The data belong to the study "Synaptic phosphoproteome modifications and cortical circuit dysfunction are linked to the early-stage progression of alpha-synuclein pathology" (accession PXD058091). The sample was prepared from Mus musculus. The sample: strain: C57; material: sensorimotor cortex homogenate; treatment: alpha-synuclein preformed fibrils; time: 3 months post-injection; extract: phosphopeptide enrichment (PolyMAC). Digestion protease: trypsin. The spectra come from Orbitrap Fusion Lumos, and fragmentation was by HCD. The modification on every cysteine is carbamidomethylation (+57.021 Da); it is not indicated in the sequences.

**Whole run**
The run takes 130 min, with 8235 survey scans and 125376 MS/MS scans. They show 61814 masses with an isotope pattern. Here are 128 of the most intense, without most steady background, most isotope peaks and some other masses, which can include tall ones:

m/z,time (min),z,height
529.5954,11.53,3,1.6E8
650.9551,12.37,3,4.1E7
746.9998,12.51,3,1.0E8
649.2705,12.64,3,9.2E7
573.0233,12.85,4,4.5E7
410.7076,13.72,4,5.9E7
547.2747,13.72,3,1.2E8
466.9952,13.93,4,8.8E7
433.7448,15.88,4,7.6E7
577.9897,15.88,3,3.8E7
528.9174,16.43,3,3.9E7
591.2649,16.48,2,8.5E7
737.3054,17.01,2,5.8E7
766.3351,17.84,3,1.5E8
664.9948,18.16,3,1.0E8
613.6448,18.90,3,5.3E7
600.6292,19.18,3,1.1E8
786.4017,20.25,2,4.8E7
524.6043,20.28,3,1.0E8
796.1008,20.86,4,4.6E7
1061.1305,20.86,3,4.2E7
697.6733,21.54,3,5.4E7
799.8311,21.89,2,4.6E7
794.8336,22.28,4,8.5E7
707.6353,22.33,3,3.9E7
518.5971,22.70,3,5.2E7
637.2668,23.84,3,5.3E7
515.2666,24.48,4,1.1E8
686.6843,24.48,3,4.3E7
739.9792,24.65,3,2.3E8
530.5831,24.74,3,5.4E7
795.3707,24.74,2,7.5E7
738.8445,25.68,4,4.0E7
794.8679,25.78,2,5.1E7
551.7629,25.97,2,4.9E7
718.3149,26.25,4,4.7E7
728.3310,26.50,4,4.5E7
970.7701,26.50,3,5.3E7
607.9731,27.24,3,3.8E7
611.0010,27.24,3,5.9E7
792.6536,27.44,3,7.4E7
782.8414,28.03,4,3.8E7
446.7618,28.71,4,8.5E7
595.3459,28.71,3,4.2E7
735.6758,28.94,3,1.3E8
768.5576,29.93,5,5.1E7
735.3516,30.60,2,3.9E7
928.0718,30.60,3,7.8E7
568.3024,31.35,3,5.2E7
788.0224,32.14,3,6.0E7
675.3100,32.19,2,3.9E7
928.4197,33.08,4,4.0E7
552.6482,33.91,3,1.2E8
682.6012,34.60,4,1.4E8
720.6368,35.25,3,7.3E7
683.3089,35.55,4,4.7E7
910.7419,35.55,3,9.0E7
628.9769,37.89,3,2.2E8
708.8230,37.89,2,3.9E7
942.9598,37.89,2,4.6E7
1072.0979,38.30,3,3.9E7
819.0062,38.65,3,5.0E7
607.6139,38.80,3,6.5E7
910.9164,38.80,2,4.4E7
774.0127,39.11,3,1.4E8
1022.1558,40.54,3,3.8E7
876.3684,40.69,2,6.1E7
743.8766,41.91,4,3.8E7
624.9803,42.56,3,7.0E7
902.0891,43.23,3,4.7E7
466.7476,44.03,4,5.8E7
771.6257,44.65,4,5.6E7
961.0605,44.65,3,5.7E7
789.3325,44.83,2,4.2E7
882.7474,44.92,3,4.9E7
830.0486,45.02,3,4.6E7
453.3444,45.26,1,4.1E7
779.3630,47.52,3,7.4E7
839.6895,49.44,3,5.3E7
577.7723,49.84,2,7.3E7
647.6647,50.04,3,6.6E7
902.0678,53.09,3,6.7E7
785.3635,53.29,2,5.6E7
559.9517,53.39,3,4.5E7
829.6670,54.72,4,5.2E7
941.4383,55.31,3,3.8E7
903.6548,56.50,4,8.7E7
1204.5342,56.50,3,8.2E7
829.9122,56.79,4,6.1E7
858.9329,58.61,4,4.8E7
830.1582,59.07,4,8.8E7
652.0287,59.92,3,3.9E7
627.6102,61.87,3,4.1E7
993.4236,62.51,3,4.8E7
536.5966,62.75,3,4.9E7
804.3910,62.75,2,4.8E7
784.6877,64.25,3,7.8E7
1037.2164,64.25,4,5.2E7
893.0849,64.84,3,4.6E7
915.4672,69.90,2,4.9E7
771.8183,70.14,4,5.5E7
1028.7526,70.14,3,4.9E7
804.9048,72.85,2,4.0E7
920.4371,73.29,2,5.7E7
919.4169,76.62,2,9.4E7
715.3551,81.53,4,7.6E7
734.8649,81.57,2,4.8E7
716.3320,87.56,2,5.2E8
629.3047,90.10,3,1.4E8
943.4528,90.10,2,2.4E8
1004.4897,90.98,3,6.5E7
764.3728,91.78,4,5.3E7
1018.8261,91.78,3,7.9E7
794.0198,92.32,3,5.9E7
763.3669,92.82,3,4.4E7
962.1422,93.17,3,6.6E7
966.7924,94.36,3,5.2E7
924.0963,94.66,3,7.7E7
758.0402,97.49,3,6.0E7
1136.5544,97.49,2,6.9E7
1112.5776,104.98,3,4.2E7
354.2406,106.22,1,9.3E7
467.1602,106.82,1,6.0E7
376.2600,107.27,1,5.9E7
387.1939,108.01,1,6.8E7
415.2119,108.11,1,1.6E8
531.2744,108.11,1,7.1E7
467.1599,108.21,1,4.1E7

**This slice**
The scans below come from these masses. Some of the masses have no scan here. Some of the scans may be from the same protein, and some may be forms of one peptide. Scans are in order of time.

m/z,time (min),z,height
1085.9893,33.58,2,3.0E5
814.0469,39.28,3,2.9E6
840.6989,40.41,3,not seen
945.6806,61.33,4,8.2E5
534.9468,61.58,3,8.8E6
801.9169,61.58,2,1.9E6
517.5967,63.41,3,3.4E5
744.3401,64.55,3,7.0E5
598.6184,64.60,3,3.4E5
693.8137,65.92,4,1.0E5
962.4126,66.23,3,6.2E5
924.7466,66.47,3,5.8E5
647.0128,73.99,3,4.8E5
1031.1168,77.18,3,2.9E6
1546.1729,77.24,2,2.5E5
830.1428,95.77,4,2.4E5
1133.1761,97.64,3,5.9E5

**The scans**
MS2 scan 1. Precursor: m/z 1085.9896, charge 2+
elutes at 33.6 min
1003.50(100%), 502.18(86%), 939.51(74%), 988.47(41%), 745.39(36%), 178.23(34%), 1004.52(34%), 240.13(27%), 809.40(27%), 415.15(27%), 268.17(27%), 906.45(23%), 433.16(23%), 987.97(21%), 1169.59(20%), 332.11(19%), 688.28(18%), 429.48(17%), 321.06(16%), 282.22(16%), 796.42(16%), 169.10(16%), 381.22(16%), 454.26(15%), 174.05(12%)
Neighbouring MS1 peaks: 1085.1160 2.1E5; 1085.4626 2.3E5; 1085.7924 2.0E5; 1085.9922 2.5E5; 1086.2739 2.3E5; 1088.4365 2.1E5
Annotated peaks: {"381.22": "y3 +PHK", "809.40": "y7", "906.45": "y8 +P", "1003.50": "y9 +P", "332.11": "b3 +(+42.01)-SSD", "433.16": "b4 +T", "688.28": "b7 +SPA", "745.39": "y7-64", "939.51": "y9-64", "415.15": "b4-18", "502.18": "b5-18", "169.10": "internal PA", "268.17": "internal PAV"}
Proposed peptide: (+42.01)-SSDTSPAVVTT(+79.97)PPPPSM(+15.99)PHK
Conf.: 70%
Could also be: (+42.01)-SSDTSPAVVT(+79.97)TPPPPSM(+15.99)PHK (prob. 15%); something unlisted (prob. 15%)
Localization is not certain.
From: Gamma-adducin (Add3, Q9QYB5)

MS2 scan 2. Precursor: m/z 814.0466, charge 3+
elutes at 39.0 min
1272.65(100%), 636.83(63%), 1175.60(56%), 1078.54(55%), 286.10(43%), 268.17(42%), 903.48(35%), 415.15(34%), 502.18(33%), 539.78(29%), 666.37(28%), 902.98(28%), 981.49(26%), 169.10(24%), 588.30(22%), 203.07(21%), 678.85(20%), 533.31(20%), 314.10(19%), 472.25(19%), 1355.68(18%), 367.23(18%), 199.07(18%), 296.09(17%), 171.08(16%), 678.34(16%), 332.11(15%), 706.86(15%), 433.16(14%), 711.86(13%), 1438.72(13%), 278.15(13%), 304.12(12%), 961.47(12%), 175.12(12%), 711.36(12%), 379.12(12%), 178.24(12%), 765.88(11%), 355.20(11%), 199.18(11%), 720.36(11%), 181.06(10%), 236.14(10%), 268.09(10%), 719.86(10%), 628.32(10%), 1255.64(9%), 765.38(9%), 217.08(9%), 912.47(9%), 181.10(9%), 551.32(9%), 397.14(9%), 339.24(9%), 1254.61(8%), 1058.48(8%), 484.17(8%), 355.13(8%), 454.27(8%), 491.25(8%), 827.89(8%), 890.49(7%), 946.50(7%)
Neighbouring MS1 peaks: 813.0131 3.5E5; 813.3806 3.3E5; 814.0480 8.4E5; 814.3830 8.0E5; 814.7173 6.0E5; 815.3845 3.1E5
Annotated peaks: {"175.12": "y1 +R", "666.37": "y5", "981.49": "y8 +PSM", "491.25": "y8^2", "1078.54": "y9 +P", "539.78": "y9^2", "1175.60": "y10 +P", "588.30": "y10^2", "1272.65": "y11 +P", "636.83": "y11^2", "217.08": "b2 +(+42.01)-SS", "332.11": "b3 +D", "433.16": "b4 +T", "1355.68": "y12-98", "678.34": "y12-98^2", "199.07": "b2-18", "314.10": "b3-18", "415.15": "b4-18", "502.18": "b5-18", "304.12": "a3", "169.10": "internal PA", "203.07": "internal SD", "268.17": "internal PAV", "355.20": "internal SPAV", "367.23": "internal PAVV"}
Proposed peptide: (+42.01)-SSDTSPAVVTT(+79.97)PPPPSMPHKER
Conf.: 80%
Could also be: (+42.01)-SSDTS(+79.97)PAVVTTPPPPSMPHKER (prob. 5%)
Localization is not certain.
From: Gamma-adducin (Add3, Q9QYB5)

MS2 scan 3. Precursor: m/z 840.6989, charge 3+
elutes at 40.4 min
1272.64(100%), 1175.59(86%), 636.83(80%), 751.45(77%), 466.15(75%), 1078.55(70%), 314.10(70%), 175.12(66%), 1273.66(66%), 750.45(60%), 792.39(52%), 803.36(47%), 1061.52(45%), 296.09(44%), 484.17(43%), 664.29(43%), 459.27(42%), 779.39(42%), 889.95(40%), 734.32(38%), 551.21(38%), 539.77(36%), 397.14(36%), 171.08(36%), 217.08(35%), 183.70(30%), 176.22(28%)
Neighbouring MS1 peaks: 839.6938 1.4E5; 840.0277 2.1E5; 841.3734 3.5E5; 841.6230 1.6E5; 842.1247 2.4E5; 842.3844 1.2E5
Annotated peaks: {"175.12": "y1 +R", "1078.55": "y9", "539.77": "y9^2", "1175.59": "y10 +P", "1272.64": "y11 +P", "636.83": "y11^2", "779.39": "y6-18", "1061.52": "y9-17", "314.10": "b3-98"}
Proposed peptide: (+42.01)-SS(+79.97)DTS(+79.97)PAVVTTPPPPSMPHKER
Conf.: 15%
Could also be: (+42.01)-S(+79.97)SDTS(+79.97)PAVVTTPPPPSMPHKER (prob. 15%); something unlisted (prob. 70%)
Localization is not certain.
From: Gamma-adducin (Add3, Q9QYB5), if the peptide is right

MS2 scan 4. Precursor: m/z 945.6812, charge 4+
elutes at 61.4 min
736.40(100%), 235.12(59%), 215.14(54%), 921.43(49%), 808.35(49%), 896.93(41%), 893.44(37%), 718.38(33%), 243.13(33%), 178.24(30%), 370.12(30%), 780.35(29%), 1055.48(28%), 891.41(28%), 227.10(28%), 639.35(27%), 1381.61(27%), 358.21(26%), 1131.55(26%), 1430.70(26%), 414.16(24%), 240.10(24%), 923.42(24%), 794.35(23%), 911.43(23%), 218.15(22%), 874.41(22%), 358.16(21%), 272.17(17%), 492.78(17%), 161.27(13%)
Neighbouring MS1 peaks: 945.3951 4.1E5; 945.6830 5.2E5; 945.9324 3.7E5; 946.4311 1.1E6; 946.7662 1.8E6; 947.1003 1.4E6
Annotated peaks: {"358.21": "y3 +PNK", "639.35": "y6 +PPS", "736.40": "y7 +P", "243.13": "b2 +IE", "358.16": "b3 +D", "808.35": "b7", "921.43": "b8 +I", "1131.55": "b10 +PL", "718.38": "y7-18", "215.14": "a2", "780.35": "a7", "893.44": "a8", "227.10": "internal EP", "235.12": "internal PH"}
Proposed peptide: IEDSEPHIPLIDDTDAEDDAPTKRNSS(+79.97)PPPSPNK selected as M+2
Conf.: 30%
Could also be: IEDSEPHIPLIDDT(+79.97)DAEDDAPTKRN(+0.98)SSPPPSPNK selected as M+1 (prob. 15%); IEDSEPHIPLIDDTDAEDDAPTKRNS(+79.97)SPPPSPNK selected as M+2 (prob. 5%); something unlisted (prob. 50%)
From: Plasma membrane calcium-transporting ATPase 1 (Atp2b1, G5E829), if the peptide is right

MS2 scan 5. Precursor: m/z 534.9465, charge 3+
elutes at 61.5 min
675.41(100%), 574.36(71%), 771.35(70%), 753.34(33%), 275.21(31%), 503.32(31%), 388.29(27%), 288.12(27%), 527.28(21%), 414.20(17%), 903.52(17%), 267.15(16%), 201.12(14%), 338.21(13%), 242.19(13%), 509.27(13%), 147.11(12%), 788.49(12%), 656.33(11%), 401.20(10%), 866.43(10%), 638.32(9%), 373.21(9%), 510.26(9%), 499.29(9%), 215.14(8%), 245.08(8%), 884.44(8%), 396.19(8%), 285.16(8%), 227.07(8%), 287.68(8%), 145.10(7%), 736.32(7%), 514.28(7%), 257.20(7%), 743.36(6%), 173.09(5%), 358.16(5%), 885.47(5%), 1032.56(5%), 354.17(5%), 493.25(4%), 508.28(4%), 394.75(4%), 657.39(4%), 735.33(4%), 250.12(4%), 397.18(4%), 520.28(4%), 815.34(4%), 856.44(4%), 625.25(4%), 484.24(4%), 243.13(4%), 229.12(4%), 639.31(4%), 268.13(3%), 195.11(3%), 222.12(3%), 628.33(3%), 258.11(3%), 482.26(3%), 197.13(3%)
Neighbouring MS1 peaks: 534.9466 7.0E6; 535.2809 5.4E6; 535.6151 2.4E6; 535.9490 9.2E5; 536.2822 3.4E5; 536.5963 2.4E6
Annotated peaks: {"147.11": "y1 +K", "275.21": "y2 +K", "388.29": "y3 +L", "503.32": "y4 +D", "574.36": "y5 +A", "287.68": "y5^2", "243.13": "b2 +LE", "257.20": "y2-18", "215.14": "a2"}
Proposed peptide: LEMIAMENPADLKK
Conf.: 90%
Could also be: none found
From: Ubiquitin-protein ligase E3A (Ube3a, O08759)

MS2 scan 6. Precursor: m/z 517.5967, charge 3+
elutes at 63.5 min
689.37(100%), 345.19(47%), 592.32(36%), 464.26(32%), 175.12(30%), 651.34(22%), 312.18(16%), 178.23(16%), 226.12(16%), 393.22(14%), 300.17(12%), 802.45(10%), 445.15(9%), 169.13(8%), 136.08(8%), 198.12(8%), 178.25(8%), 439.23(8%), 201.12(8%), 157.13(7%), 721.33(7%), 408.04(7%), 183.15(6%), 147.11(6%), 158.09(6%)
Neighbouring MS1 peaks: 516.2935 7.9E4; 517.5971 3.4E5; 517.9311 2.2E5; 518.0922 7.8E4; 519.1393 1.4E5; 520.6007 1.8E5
Annotated peaks: {"175.12": "y1 +R", "393.22": "y3 +FA", "464.26": "y4 +A", "592.32": "y5 +Q", "689.37": "y6 +P", "345.19": "y6^2", "802.45": "y7 +L", "158.09": "y1-17", "651.34": "b7-98", "157.13": "a2", "198.12": "internal PQ-28", "226.12": "internal PQ"}
Proposed peptide: LASNS(+79.97)PVLPQAFAR
Conf.: 70%
Could also be: LAS(+79.97)NSPVLPQAFAR (prob. 20%)
Localization is not certain.
From: 26S proteasome non-ATPase regulatory subunit 9 (Psmd9, Q9CR00)

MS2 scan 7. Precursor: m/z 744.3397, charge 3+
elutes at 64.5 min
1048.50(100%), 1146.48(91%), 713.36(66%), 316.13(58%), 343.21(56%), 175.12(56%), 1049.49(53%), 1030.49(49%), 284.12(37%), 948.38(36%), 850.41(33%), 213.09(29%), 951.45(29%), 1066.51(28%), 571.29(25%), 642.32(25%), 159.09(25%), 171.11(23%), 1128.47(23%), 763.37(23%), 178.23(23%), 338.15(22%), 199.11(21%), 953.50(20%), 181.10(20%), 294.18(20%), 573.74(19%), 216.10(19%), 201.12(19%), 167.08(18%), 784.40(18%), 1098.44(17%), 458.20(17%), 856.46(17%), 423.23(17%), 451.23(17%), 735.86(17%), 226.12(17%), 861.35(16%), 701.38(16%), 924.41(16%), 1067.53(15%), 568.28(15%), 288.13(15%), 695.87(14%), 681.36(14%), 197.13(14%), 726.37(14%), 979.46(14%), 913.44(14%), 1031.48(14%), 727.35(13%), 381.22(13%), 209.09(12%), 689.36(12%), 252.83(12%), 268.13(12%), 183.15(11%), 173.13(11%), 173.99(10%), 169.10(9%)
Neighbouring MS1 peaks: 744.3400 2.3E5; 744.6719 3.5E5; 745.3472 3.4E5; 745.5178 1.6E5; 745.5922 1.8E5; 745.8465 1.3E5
Annotated peaks: {"175.12": "y1 +R", "343.21": "y3 +PA", "861.35": "y7", "948.38": "y8 +S", "1146.48": "y10 +PT", "573.74": "y10^2", "316.13": "b2 +WE", "571.29": "b5 +IAA", "642.32": "b6 +A", "713.36": "b7 +A", "784.40": "b8 +A", "913.44": "b9 +E", "763.37": "y7-98", "850.41": "y8-98", "951.45": "y9-98", "1048.50": "y10-98", "1128.47": "y10-18", "288.13": "a2", "169.10": "internal AP", "171.11": "internal PT-28", "181.10": "internal PT-18", "199.11": "internal PT", "159.09": "imm(W)"}
Proposed peptide: WEIAAAAAETAPTSTYSS(+79.97)PAR
Conf.: 75%
Could also be: WEIAAAAAETAPTSTYS(+79.97)SPAR (prob. 20%)
Localization is not certain.
From: a variant or close relative of Heat shock 70 kDa protein 12A (Hspa12a, Q8K0U4)

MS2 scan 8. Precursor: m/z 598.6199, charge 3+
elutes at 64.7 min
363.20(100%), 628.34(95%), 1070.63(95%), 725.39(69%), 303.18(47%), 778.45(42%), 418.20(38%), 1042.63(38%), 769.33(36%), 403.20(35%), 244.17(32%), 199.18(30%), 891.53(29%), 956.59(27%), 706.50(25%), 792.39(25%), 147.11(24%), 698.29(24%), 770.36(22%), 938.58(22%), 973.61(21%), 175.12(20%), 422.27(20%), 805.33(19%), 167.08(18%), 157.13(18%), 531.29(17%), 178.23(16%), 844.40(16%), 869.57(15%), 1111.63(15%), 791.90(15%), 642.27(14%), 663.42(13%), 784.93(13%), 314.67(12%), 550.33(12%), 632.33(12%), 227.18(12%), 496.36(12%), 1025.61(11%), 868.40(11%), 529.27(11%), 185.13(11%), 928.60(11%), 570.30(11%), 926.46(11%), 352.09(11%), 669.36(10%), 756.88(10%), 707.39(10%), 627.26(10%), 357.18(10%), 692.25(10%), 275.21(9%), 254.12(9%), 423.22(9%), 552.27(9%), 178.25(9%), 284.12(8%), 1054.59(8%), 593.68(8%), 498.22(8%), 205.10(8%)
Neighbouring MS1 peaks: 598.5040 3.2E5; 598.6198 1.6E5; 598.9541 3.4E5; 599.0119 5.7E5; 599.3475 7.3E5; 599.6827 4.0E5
Annotated peaks: {"147.11": "y1 +K", "275.21": "y2 +K", "422.27": "y3 +F", "550.33": "y4 +Q", "663.42": "y5 +L", "778.45": "y6 +D", "891.53": "y7 +I", "1054.59": "y8 +Y", "1111.63": "y9 +G", "185.13": "b2 +LA", "791.90": "y14-98^2", "642.27": "b7-98", "805.33": "b8-98", "157.13": "a2", "792.39": "y14-98^2 M+1"}
Proposed peptide: LAS(+79.97)TDDGYIDLQFKK
Conf.: 65%
Could also be: LAST(+79.97)DDGYIDLQFKK (prob. 35%)
Localization is not certain.
From: Transmembrane protein 230 (Tmem230, Q8CIB6)

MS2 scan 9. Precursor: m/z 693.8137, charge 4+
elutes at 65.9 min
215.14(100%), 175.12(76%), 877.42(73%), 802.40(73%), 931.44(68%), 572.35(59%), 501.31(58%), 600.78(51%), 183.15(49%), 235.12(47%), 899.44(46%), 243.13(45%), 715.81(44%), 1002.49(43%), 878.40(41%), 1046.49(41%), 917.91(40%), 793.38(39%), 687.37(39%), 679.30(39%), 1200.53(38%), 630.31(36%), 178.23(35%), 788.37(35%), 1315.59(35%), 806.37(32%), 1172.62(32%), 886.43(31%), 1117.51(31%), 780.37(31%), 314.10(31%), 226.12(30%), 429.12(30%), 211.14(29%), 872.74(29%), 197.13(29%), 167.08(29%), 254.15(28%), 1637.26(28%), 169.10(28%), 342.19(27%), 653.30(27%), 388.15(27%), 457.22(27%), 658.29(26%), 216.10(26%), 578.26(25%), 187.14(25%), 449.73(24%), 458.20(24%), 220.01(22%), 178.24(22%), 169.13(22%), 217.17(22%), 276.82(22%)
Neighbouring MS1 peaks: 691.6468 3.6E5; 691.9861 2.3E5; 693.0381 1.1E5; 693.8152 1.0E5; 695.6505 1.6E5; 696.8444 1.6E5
Annotated peaks: {"175.12": "y1 +R", "501.31": "y4 +PTK", "572.35": "y5 +A", "687.37": "y6 +D", "802.40": "y7 +D", "931.44": "y8 +E", "1002.49": "y9 +A", "1117.51": "y10 +D", "243.13": "b2 +IE", "457.22": "y8-18^2", "1200.53": "y11-98", "600.78": "y11-98^2", "1315.59": "y12-98", "658.29": "y12-98^2", "715.81": "y13-98^2", "877.42": "y16-98^2", "215.14": "a2", "169.10": "internal AP", "183.15": "internal IP-28", "211.14": "internal IP", "235.12": "internal PH"}
Proposed peptide: IEDSEPHIPLIDDT(+79.97)DAEDDAPTKR
Conf.: 99%
Could also be: none found
From: Plasma membrane calcium-transporting ATPase 1 (Atp2b1, G5E829)

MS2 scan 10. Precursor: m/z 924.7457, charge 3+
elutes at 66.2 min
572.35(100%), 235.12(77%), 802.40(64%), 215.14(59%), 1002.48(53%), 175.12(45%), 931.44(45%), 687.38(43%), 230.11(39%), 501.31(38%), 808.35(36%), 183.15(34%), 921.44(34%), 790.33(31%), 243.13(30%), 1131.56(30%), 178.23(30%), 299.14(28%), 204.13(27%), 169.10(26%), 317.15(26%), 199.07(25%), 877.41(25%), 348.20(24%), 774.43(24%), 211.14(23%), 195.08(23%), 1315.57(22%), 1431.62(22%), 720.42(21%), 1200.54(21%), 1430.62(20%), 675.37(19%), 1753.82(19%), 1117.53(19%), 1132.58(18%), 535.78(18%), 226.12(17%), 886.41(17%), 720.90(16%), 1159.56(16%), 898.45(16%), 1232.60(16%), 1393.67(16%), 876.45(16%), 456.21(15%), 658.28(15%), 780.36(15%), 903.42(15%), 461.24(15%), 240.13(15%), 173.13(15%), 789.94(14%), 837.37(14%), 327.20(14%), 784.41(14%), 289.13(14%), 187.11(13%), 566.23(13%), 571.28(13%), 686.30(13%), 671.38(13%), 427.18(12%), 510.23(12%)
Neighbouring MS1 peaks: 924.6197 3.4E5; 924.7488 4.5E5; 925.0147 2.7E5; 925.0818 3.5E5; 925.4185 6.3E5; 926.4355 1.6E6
Same neutral mass as scan 9, at another charge and at about the same time. Recurring here: scan 9's y1, y4, y5, y6, y7, y8, y9 and y10.
Annotated peaks: {"175.12": "y1 +R", "501.31": "y4 +PTK", "572.35": "y5 +A", "687.38": "y6 +D", "802.40": "y7 +D", "931.44": "y8 +E", "1002.48": "y9 +A", "1117.53": "y10 +D", "243.13": "b2 +IE", "808.35": "b7", "921.44": "b8 +I", "1131.56": "b10 +PL", "1200.54": "y11-98", "1315.57": "y12-98", "1430.62": "y13-98", "1753.82": "y16-98", "877.41": "y16-98^2", "427.18": "b4-18", "790.33": "b7-18", "903.42": "b8-18", "215.14": "a2", "169.10": "internal AP", "183.15": "internal IP-28", "211.14": "internal IP", "235.12": "internal PH", "327.20": "internal PTK", "348.20": "internal PHI", "1431.62": "y13-98 M+1"}
Proposed peptide: IEDSEPHIPLIDDT(+79.97)DAEDDAPTKR
Conf.: 99%
Could also be: none found
From: Plasma membrane calcium-transporting ATPase 1 (Atp2b1, G5E829)

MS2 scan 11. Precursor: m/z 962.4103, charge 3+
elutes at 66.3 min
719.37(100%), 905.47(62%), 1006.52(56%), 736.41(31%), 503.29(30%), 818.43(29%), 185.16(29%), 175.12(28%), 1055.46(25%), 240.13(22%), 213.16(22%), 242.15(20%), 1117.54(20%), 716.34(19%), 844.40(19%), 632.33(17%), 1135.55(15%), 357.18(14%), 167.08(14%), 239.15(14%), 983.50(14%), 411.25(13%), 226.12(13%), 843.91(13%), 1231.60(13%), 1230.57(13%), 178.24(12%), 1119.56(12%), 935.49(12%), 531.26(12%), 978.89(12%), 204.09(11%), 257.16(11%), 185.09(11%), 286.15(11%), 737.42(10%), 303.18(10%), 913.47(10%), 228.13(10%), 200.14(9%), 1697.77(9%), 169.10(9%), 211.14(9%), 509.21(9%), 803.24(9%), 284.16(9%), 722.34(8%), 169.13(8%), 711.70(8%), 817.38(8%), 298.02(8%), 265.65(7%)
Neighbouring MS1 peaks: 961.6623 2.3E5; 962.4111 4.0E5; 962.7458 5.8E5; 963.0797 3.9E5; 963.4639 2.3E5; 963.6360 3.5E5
Annotated peaks: {"175.12": "y1 +R", "303.18": "y2 +Q", "503.29": "y4 +SL", "632.33": "y5 +E", "719.37": "y6 +S", "818.43": "y7 +V", "905.47": "y8 +S", "1006.52": "y9 +T", "1135.55": "y10 +E", "213.16": "b2 +VL", "286.15": "y2-17", "1117.54": "y10-18", "716.34": "b6-17", "185.16": "a2", "242.15": "internal LQ", "257.16": "internal QK"}
Proposed peptide: VLQKPS(+79.97)VFGSDS(+79.97)DDDETSVSESLQR
Conf.: 35%
Could also be: VLQKPS(+79.97)VFGS(+79.97)DSDDDETSVSESLQR (prob. 35%); VLQKPSVFGS(+79.97)DS(+79.97)DDDETSVSESLQR (prob. 20%)
Localization is not certain.
From: Nuclear speckle splicing regulatory protein 1 (Nsrp1, Q5NCR9)

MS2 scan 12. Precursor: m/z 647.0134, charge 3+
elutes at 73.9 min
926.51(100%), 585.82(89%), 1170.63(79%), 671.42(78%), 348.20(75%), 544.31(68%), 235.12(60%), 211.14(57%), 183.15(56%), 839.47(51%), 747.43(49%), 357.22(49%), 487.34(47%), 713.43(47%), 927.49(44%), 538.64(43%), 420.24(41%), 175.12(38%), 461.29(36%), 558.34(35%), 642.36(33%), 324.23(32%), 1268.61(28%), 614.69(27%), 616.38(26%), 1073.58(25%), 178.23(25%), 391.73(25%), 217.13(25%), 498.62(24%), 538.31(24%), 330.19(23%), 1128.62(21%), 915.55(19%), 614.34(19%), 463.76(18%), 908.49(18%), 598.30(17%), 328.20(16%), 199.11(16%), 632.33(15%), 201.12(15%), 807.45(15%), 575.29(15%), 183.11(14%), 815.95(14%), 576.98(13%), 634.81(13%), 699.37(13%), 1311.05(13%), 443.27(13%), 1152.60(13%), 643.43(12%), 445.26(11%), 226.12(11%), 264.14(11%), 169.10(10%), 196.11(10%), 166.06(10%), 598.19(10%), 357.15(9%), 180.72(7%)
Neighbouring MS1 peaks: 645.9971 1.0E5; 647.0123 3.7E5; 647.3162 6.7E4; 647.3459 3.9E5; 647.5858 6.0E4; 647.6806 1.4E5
Annotated peaks: {"175.12": "y1 +R", "487.34": "y4 +ALK", "616.38": "y5 +E", "713.43": "y6 +P", "357.22": "y6^2", "1268.61": "y11", "634.81": "y11^2", "211.14": "b2 +LP", "348.20": "b3 +H", "445.26": "b4 +P", "558.34": "b5 +I", "671.42": "b6 +L", "915.55": "b8 +PF", "391.73": "y7-98^2", "839.47": "y8-98", "420.24": "y8-98^2", "926.51": "y9-98", "463.76": "y9-98^2", "1073.58": "y10-98", "1170.63": "y11-98", "585.82": "y11-98^2", "642.36": "y12-98^2", "747.43": "y14-98^2", "815.95": "y15-98^2", "330.19": "b3-18", "1128.62": "b11-98", "183.15": "a2", "643.43": "a6", "235.12": "internal PH", "324.23": "internal PIL", "461.29": "internal HPIL"}
Proposed peptide: LPHPILPFSGS(+79.97)PEALKR
Conf.: 99%
Could also be: none found
From: FYVE, RhoGEF and PH domain-containing protein 6 (Fgd6, Q69ZL1)

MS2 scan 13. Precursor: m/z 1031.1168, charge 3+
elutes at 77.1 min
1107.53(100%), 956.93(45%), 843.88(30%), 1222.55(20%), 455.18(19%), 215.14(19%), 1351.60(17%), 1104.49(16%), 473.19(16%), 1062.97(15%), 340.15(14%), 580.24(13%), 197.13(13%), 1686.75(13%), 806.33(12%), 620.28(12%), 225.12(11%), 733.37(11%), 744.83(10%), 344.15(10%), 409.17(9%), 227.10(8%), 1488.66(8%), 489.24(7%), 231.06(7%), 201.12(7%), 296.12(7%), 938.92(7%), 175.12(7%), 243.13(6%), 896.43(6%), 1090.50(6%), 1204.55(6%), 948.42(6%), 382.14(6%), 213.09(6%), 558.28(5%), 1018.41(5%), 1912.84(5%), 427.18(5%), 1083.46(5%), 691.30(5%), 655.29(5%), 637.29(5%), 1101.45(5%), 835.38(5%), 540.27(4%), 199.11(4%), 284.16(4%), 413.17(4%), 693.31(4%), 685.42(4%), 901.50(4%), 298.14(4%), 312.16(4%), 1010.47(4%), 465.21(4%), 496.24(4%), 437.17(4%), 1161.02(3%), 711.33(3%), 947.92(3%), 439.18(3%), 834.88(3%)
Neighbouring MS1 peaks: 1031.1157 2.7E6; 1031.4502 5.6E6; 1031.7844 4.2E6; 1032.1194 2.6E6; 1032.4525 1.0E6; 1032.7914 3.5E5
Annotated peaks: {"175.12": "y1 +R", "489.24": "y4 +ANE", "620.28": "y5 +M", "733.37": "y6 +L", "896.43": "y7 +Y", "1010.47": "y8 +N", "1107.53": "y9 +P", "1222.55": "y10 +D", "1351.60": "y11 +E", "1488.66": "y12 +H", "744.83": "y12^2", "1686.75": "y14 +PT", "843.88": "y14^2", "1912.84": "y16 +PE", "956.93": "y16^2", "1062.97": "y18^2 +PD", "243.13": "b2 +EL", "473.19": "b4 +DD", "1090.50": "y9-17", "1204.55": "y10-18", "834.88": "y14-18^2", "947.92": "y16-18^2", "948.42": "y16-17^2", "1104.49": "y19-98^2", "1161.02": "y20-98^2", "225.12": "b2-18", "340.15": "b3-18", "455.18": "b4-18", "655.29": "b6-18", "215.14": "a2", "199.11": "internal PT", "201.12": "internal IS", "213.09": "internal PD", "227.10": "internal PE", "231.06": "internal DD", "344.15": "internal LDD", "382.14": "internal SLT(+79.97)", "439.18": "internal PDPE", "465.21": "internal EPTH", "580.24": "internal PTHED", "637.29": "internal PDPEPT", "691.30": "internal PEPTHE", "835.38": "y14-18^2 M+1"}
Proposed peptide: ELDDISLT(+79.97)PDPEPTHEDPNYLMANER
Conf.: 99%
Could also be: none found
From: Protein RUFY3 (Rufy3, Q9D394)

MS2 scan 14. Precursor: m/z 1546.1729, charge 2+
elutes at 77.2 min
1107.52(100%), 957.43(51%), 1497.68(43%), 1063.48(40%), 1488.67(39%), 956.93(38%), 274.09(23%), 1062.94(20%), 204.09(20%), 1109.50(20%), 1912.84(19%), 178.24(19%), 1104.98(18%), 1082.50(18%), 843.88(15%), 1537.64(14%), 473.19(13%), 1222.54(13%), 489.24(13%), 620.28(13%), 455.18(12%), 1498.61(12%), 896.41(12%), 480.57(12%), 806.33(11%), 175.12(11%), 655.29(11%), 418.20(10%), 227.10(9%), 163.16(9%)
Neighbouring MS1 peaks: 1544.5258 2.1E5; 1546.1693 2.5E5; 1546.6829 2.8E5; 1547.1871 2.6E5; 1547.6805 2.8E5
Same neutral mass as scan 13, in a different charge state and at about the same time. A modification may sit on another residue here, which would move the fragments between the two sites. The peaks in common include scan 13's y4, y5, y9, y10, y12, y14^2, y16 and y16^2.
Annotated peaks: {"175.12": "y1 +R", "418.20": "y3 +NE", "489.24": "y4 +A", "620.28": "y5 +M", "1107.52": "y9", "1222.54": "y10 +D", "1488.67": "y12 +HE", "843.88": "y14^2 +PT", "1912.84": "y16 +PE", "956.93": "y16^2", "473.19": "b4", "1104.98": "y19-17^2", "455.18": "b4-18", "655.29": "b6-98", "1537.64": "precursor-17^2", "227.10": "internal PE", "957.43": "y16^2 M+1"}
Proposed peptide: ELDDIS(+79.97)LTPDPEPTHEDPNYLMANER
Conf.: 55%
Could also be: ELDDISLT(+79.97)PDPEPTHEDPNYLMANER (prob. 35%)
Localization is not certain.
From: Protein RUFY3 (Rufy3, Q9D394)

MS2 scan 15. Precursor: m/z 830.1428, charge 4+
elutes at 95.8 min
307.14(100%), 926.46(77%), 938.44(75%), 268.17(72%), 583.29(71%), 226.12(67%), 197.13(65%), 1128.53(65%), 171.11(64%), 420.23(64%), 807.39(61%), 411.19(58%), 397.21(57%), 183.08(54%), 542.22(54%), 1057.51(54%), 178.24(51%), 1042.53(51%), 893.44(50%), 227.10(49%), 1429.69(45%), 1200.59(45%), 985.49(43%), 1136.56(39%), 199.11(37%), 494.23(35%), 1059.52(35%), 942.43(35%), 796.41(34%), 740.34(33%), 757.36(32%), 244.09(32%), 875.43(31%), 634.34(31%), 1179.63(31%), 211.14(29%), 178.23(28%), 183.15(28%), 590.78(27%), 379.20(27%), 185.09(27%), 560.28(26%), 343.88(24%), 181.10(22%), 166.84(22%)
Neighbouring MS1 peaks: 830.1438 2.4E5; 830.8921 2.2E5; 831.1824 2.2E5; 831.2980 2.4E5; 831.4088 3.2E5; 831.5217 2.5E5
Annotated peaks: {"307.14": "y2 +CK", "420.23": "y3 +L", "583.29": "y4 +Y", "926.46": "y7 +ETI", "1057.51": "y8 +M", "1128.53": "y9 +A", "1042.53": "y18^2", "985.49": "y17-17^2", "183.08": "b2-18", "397.21": "b4-98", "807.39": "b8-98", "938.44": "b9-98", "411.19": "internal PPTD", "542.22": "internal PPTDM"}
Proposed peptide: (+42.01)-SALT(+79.97)PPTDMPTPTTDKITQAAMETIYLCK
Conf.: 70%
Could also be: (+42.01)-S(+79.97)ALTPPTDMPTPTTDKITQAAMETIYLCK (prob. 15%); something unlisted (prob. 15%)
Localization is not certain.
From: Protein RUFY3 (Rufy3, Q9D394)

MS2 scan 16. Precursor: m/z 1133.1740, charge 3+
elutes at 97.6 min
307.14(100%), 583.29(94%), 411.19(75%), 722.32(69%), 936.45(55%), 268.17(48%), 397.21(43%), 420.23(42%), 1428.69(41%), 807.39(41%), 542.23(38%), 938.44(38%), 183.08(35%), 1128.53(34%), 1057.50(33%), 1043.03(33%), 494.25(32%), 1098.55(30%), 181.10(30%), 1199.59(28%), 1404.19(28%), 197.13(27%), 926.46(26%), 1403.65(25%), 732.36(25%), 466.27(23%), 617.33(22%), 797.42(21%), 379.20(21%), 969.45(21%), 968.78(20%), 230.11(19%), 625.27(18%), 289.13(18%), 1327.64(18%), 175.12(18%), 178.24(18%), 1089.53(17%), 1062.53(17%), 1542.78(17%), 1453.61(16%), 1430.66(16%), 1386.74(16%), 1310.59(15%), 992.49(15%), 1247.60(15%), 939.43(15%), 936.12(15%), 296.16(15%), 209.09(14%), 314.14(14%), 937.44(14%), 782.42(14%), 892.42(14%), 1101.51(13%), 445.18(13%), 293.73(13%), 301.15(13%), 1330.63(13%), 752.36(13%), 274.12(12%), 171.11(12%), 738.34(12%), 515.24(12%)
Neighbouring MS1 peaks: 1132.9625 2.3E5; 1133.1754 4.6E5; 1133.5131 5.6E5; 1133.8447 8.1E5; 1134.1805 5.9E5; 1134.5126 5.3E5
Annotated peaks: {"307.14": "y2 +CK", "420.23": "y3 +L", "583.29": "y4 +Y", "797.42": "y6 +TI", "926.46": "y7 +E", "1057.50": "y8 +M", "1128.53": "y9 +A", "1199.59": "y10 +A", "1327.64": "y11 +Q", "1428.69": "y12 +T", "1403.65": "y24^2", "289.13": "y2-18", "1310.59": "y11-17", "183.08": "b2-98", "296.16": "b3-98", "397.21": "b4-98", "494.25": "b5-98", "807.39": "b8-98", "938.44": "b9-98", "230.11": "internal TQ", "274.12": "internal LC", "301.15": "internal TQA", "314.14": "internal PTD", "411.19": "internal PPTD", "445.18": "internal PTDM", "542.23": "internal PPTDM"}
Proposed peptide: (+42.01)-S(+79.97)ALTPPTDMPT(+79.97)PTTDKITQAAMETIYLCK
Conf.: 55%
Could also be: (+42.01)-S(+79.97)ALTPPTDMPTPT(+79.97)TDKITQAAMETIYLCK (prob. 15%); (+42.01)-SALT(+79.97)PPTDMPT(+79.97)PTTDKITQAAMETIYLCK (prob. 10%); (+42.01)-S(+79.97)ALTPPTDMPTPTT(+79.97)DKITQAAMETIYLCK (prob. 10%)
Localization is not certain.
From: Protein RUFY3 (Rufy3, Q9D394)

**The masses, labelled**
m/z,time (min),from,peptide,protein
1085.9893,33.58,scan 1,(+42.01)-SSDTSPAVVTT(+79.97)PPPPSM(+15.99)PHK (site uncertain),Add3
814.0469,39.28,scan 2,(+42.01)-SSDTSPAVVTT(+79.97)PPPPSMPHKER (site uncertain),Add3
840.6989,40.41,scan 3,(+42.01)-SS(+79.97)DTS(+79.97)PAVVTTPPPPSMPHKER (only a guess),"Add3, if the peptide is right"
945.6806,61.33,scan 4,IEDSEPHIPLIDDTDAEDDAPTKRNSS(+79.97)PPPSPNK selected as M+2 (only a guess),"Atp2b1, if the peptide is right"
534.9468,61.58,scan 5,LEMIAMENPADLKK,Ube3a
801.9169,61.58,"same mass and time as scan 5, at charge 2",LEMIAMENPADLKK,Ube3a
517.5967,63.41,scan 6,LASNS(+79.97)PVLPQAFAR (site uncertain),Psmd9
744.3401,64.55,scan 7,WEIAAAAAETAPTSTYSS(+79.97)PAR (site uncertain),a variant or close relative of Hspa12a
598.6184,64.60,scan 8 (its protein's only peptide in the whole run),LAS(+79.97)TDDGYIDLQFKK (site uncertain),Tmem230 (rests on one peptide)
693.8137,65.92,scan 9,IEDSEPHIPLIDDT(+79.97)DAEDDAPTKR,Atp2b1
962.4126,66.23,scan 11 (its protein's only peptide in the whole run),VLQKPS(+79.97)VFGSDS(+79.97)DDDETSVSESLQR (site uncertain),Nsrp1 (rests on one peptide)
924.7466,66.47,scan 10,IEDSEPHIPLIDDT(+79.97)DAEDDAPTKR,Atp2b1
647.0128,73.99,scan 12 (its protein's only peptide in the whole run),LPHPILPFSGS(+79.97)PEALKR,Fgd6 (rests on one peptide)
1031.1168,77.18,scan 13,ELDDISLT(+79.97)PDPEPTHEDPNYLMANER,Rufy3
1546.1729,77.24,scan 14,ELDDIS(+79.97)LTPDPEPTHEDPNYLMANER (site uncertain),Rufy3
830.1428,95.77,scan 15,(+42.01)-SALT(+79.97)PPTDMPTPTTDKITQAAMETIYLCK (site uncertain),Rufy3
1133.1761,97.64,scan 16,(+42.01)-S(+79.97)ALTPPTDMPT(+79.97)PTTDKITQAAMETIYLCK (site uncertain),Rufy3

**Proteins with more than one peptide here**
- Scans 1 and 2: 2 peptides of Gamma-adducin (Add3, Q9QYB5). These scans cover residues 2-23 of its 706 residues. Scan 3 may belong here too.
- Scans 13, 14, 15 and 16: 2 peptides of Protein RUFY3 (Rufy3, Q9D394). These scans cover residues 2-30 and 44-69 of its 469 residues.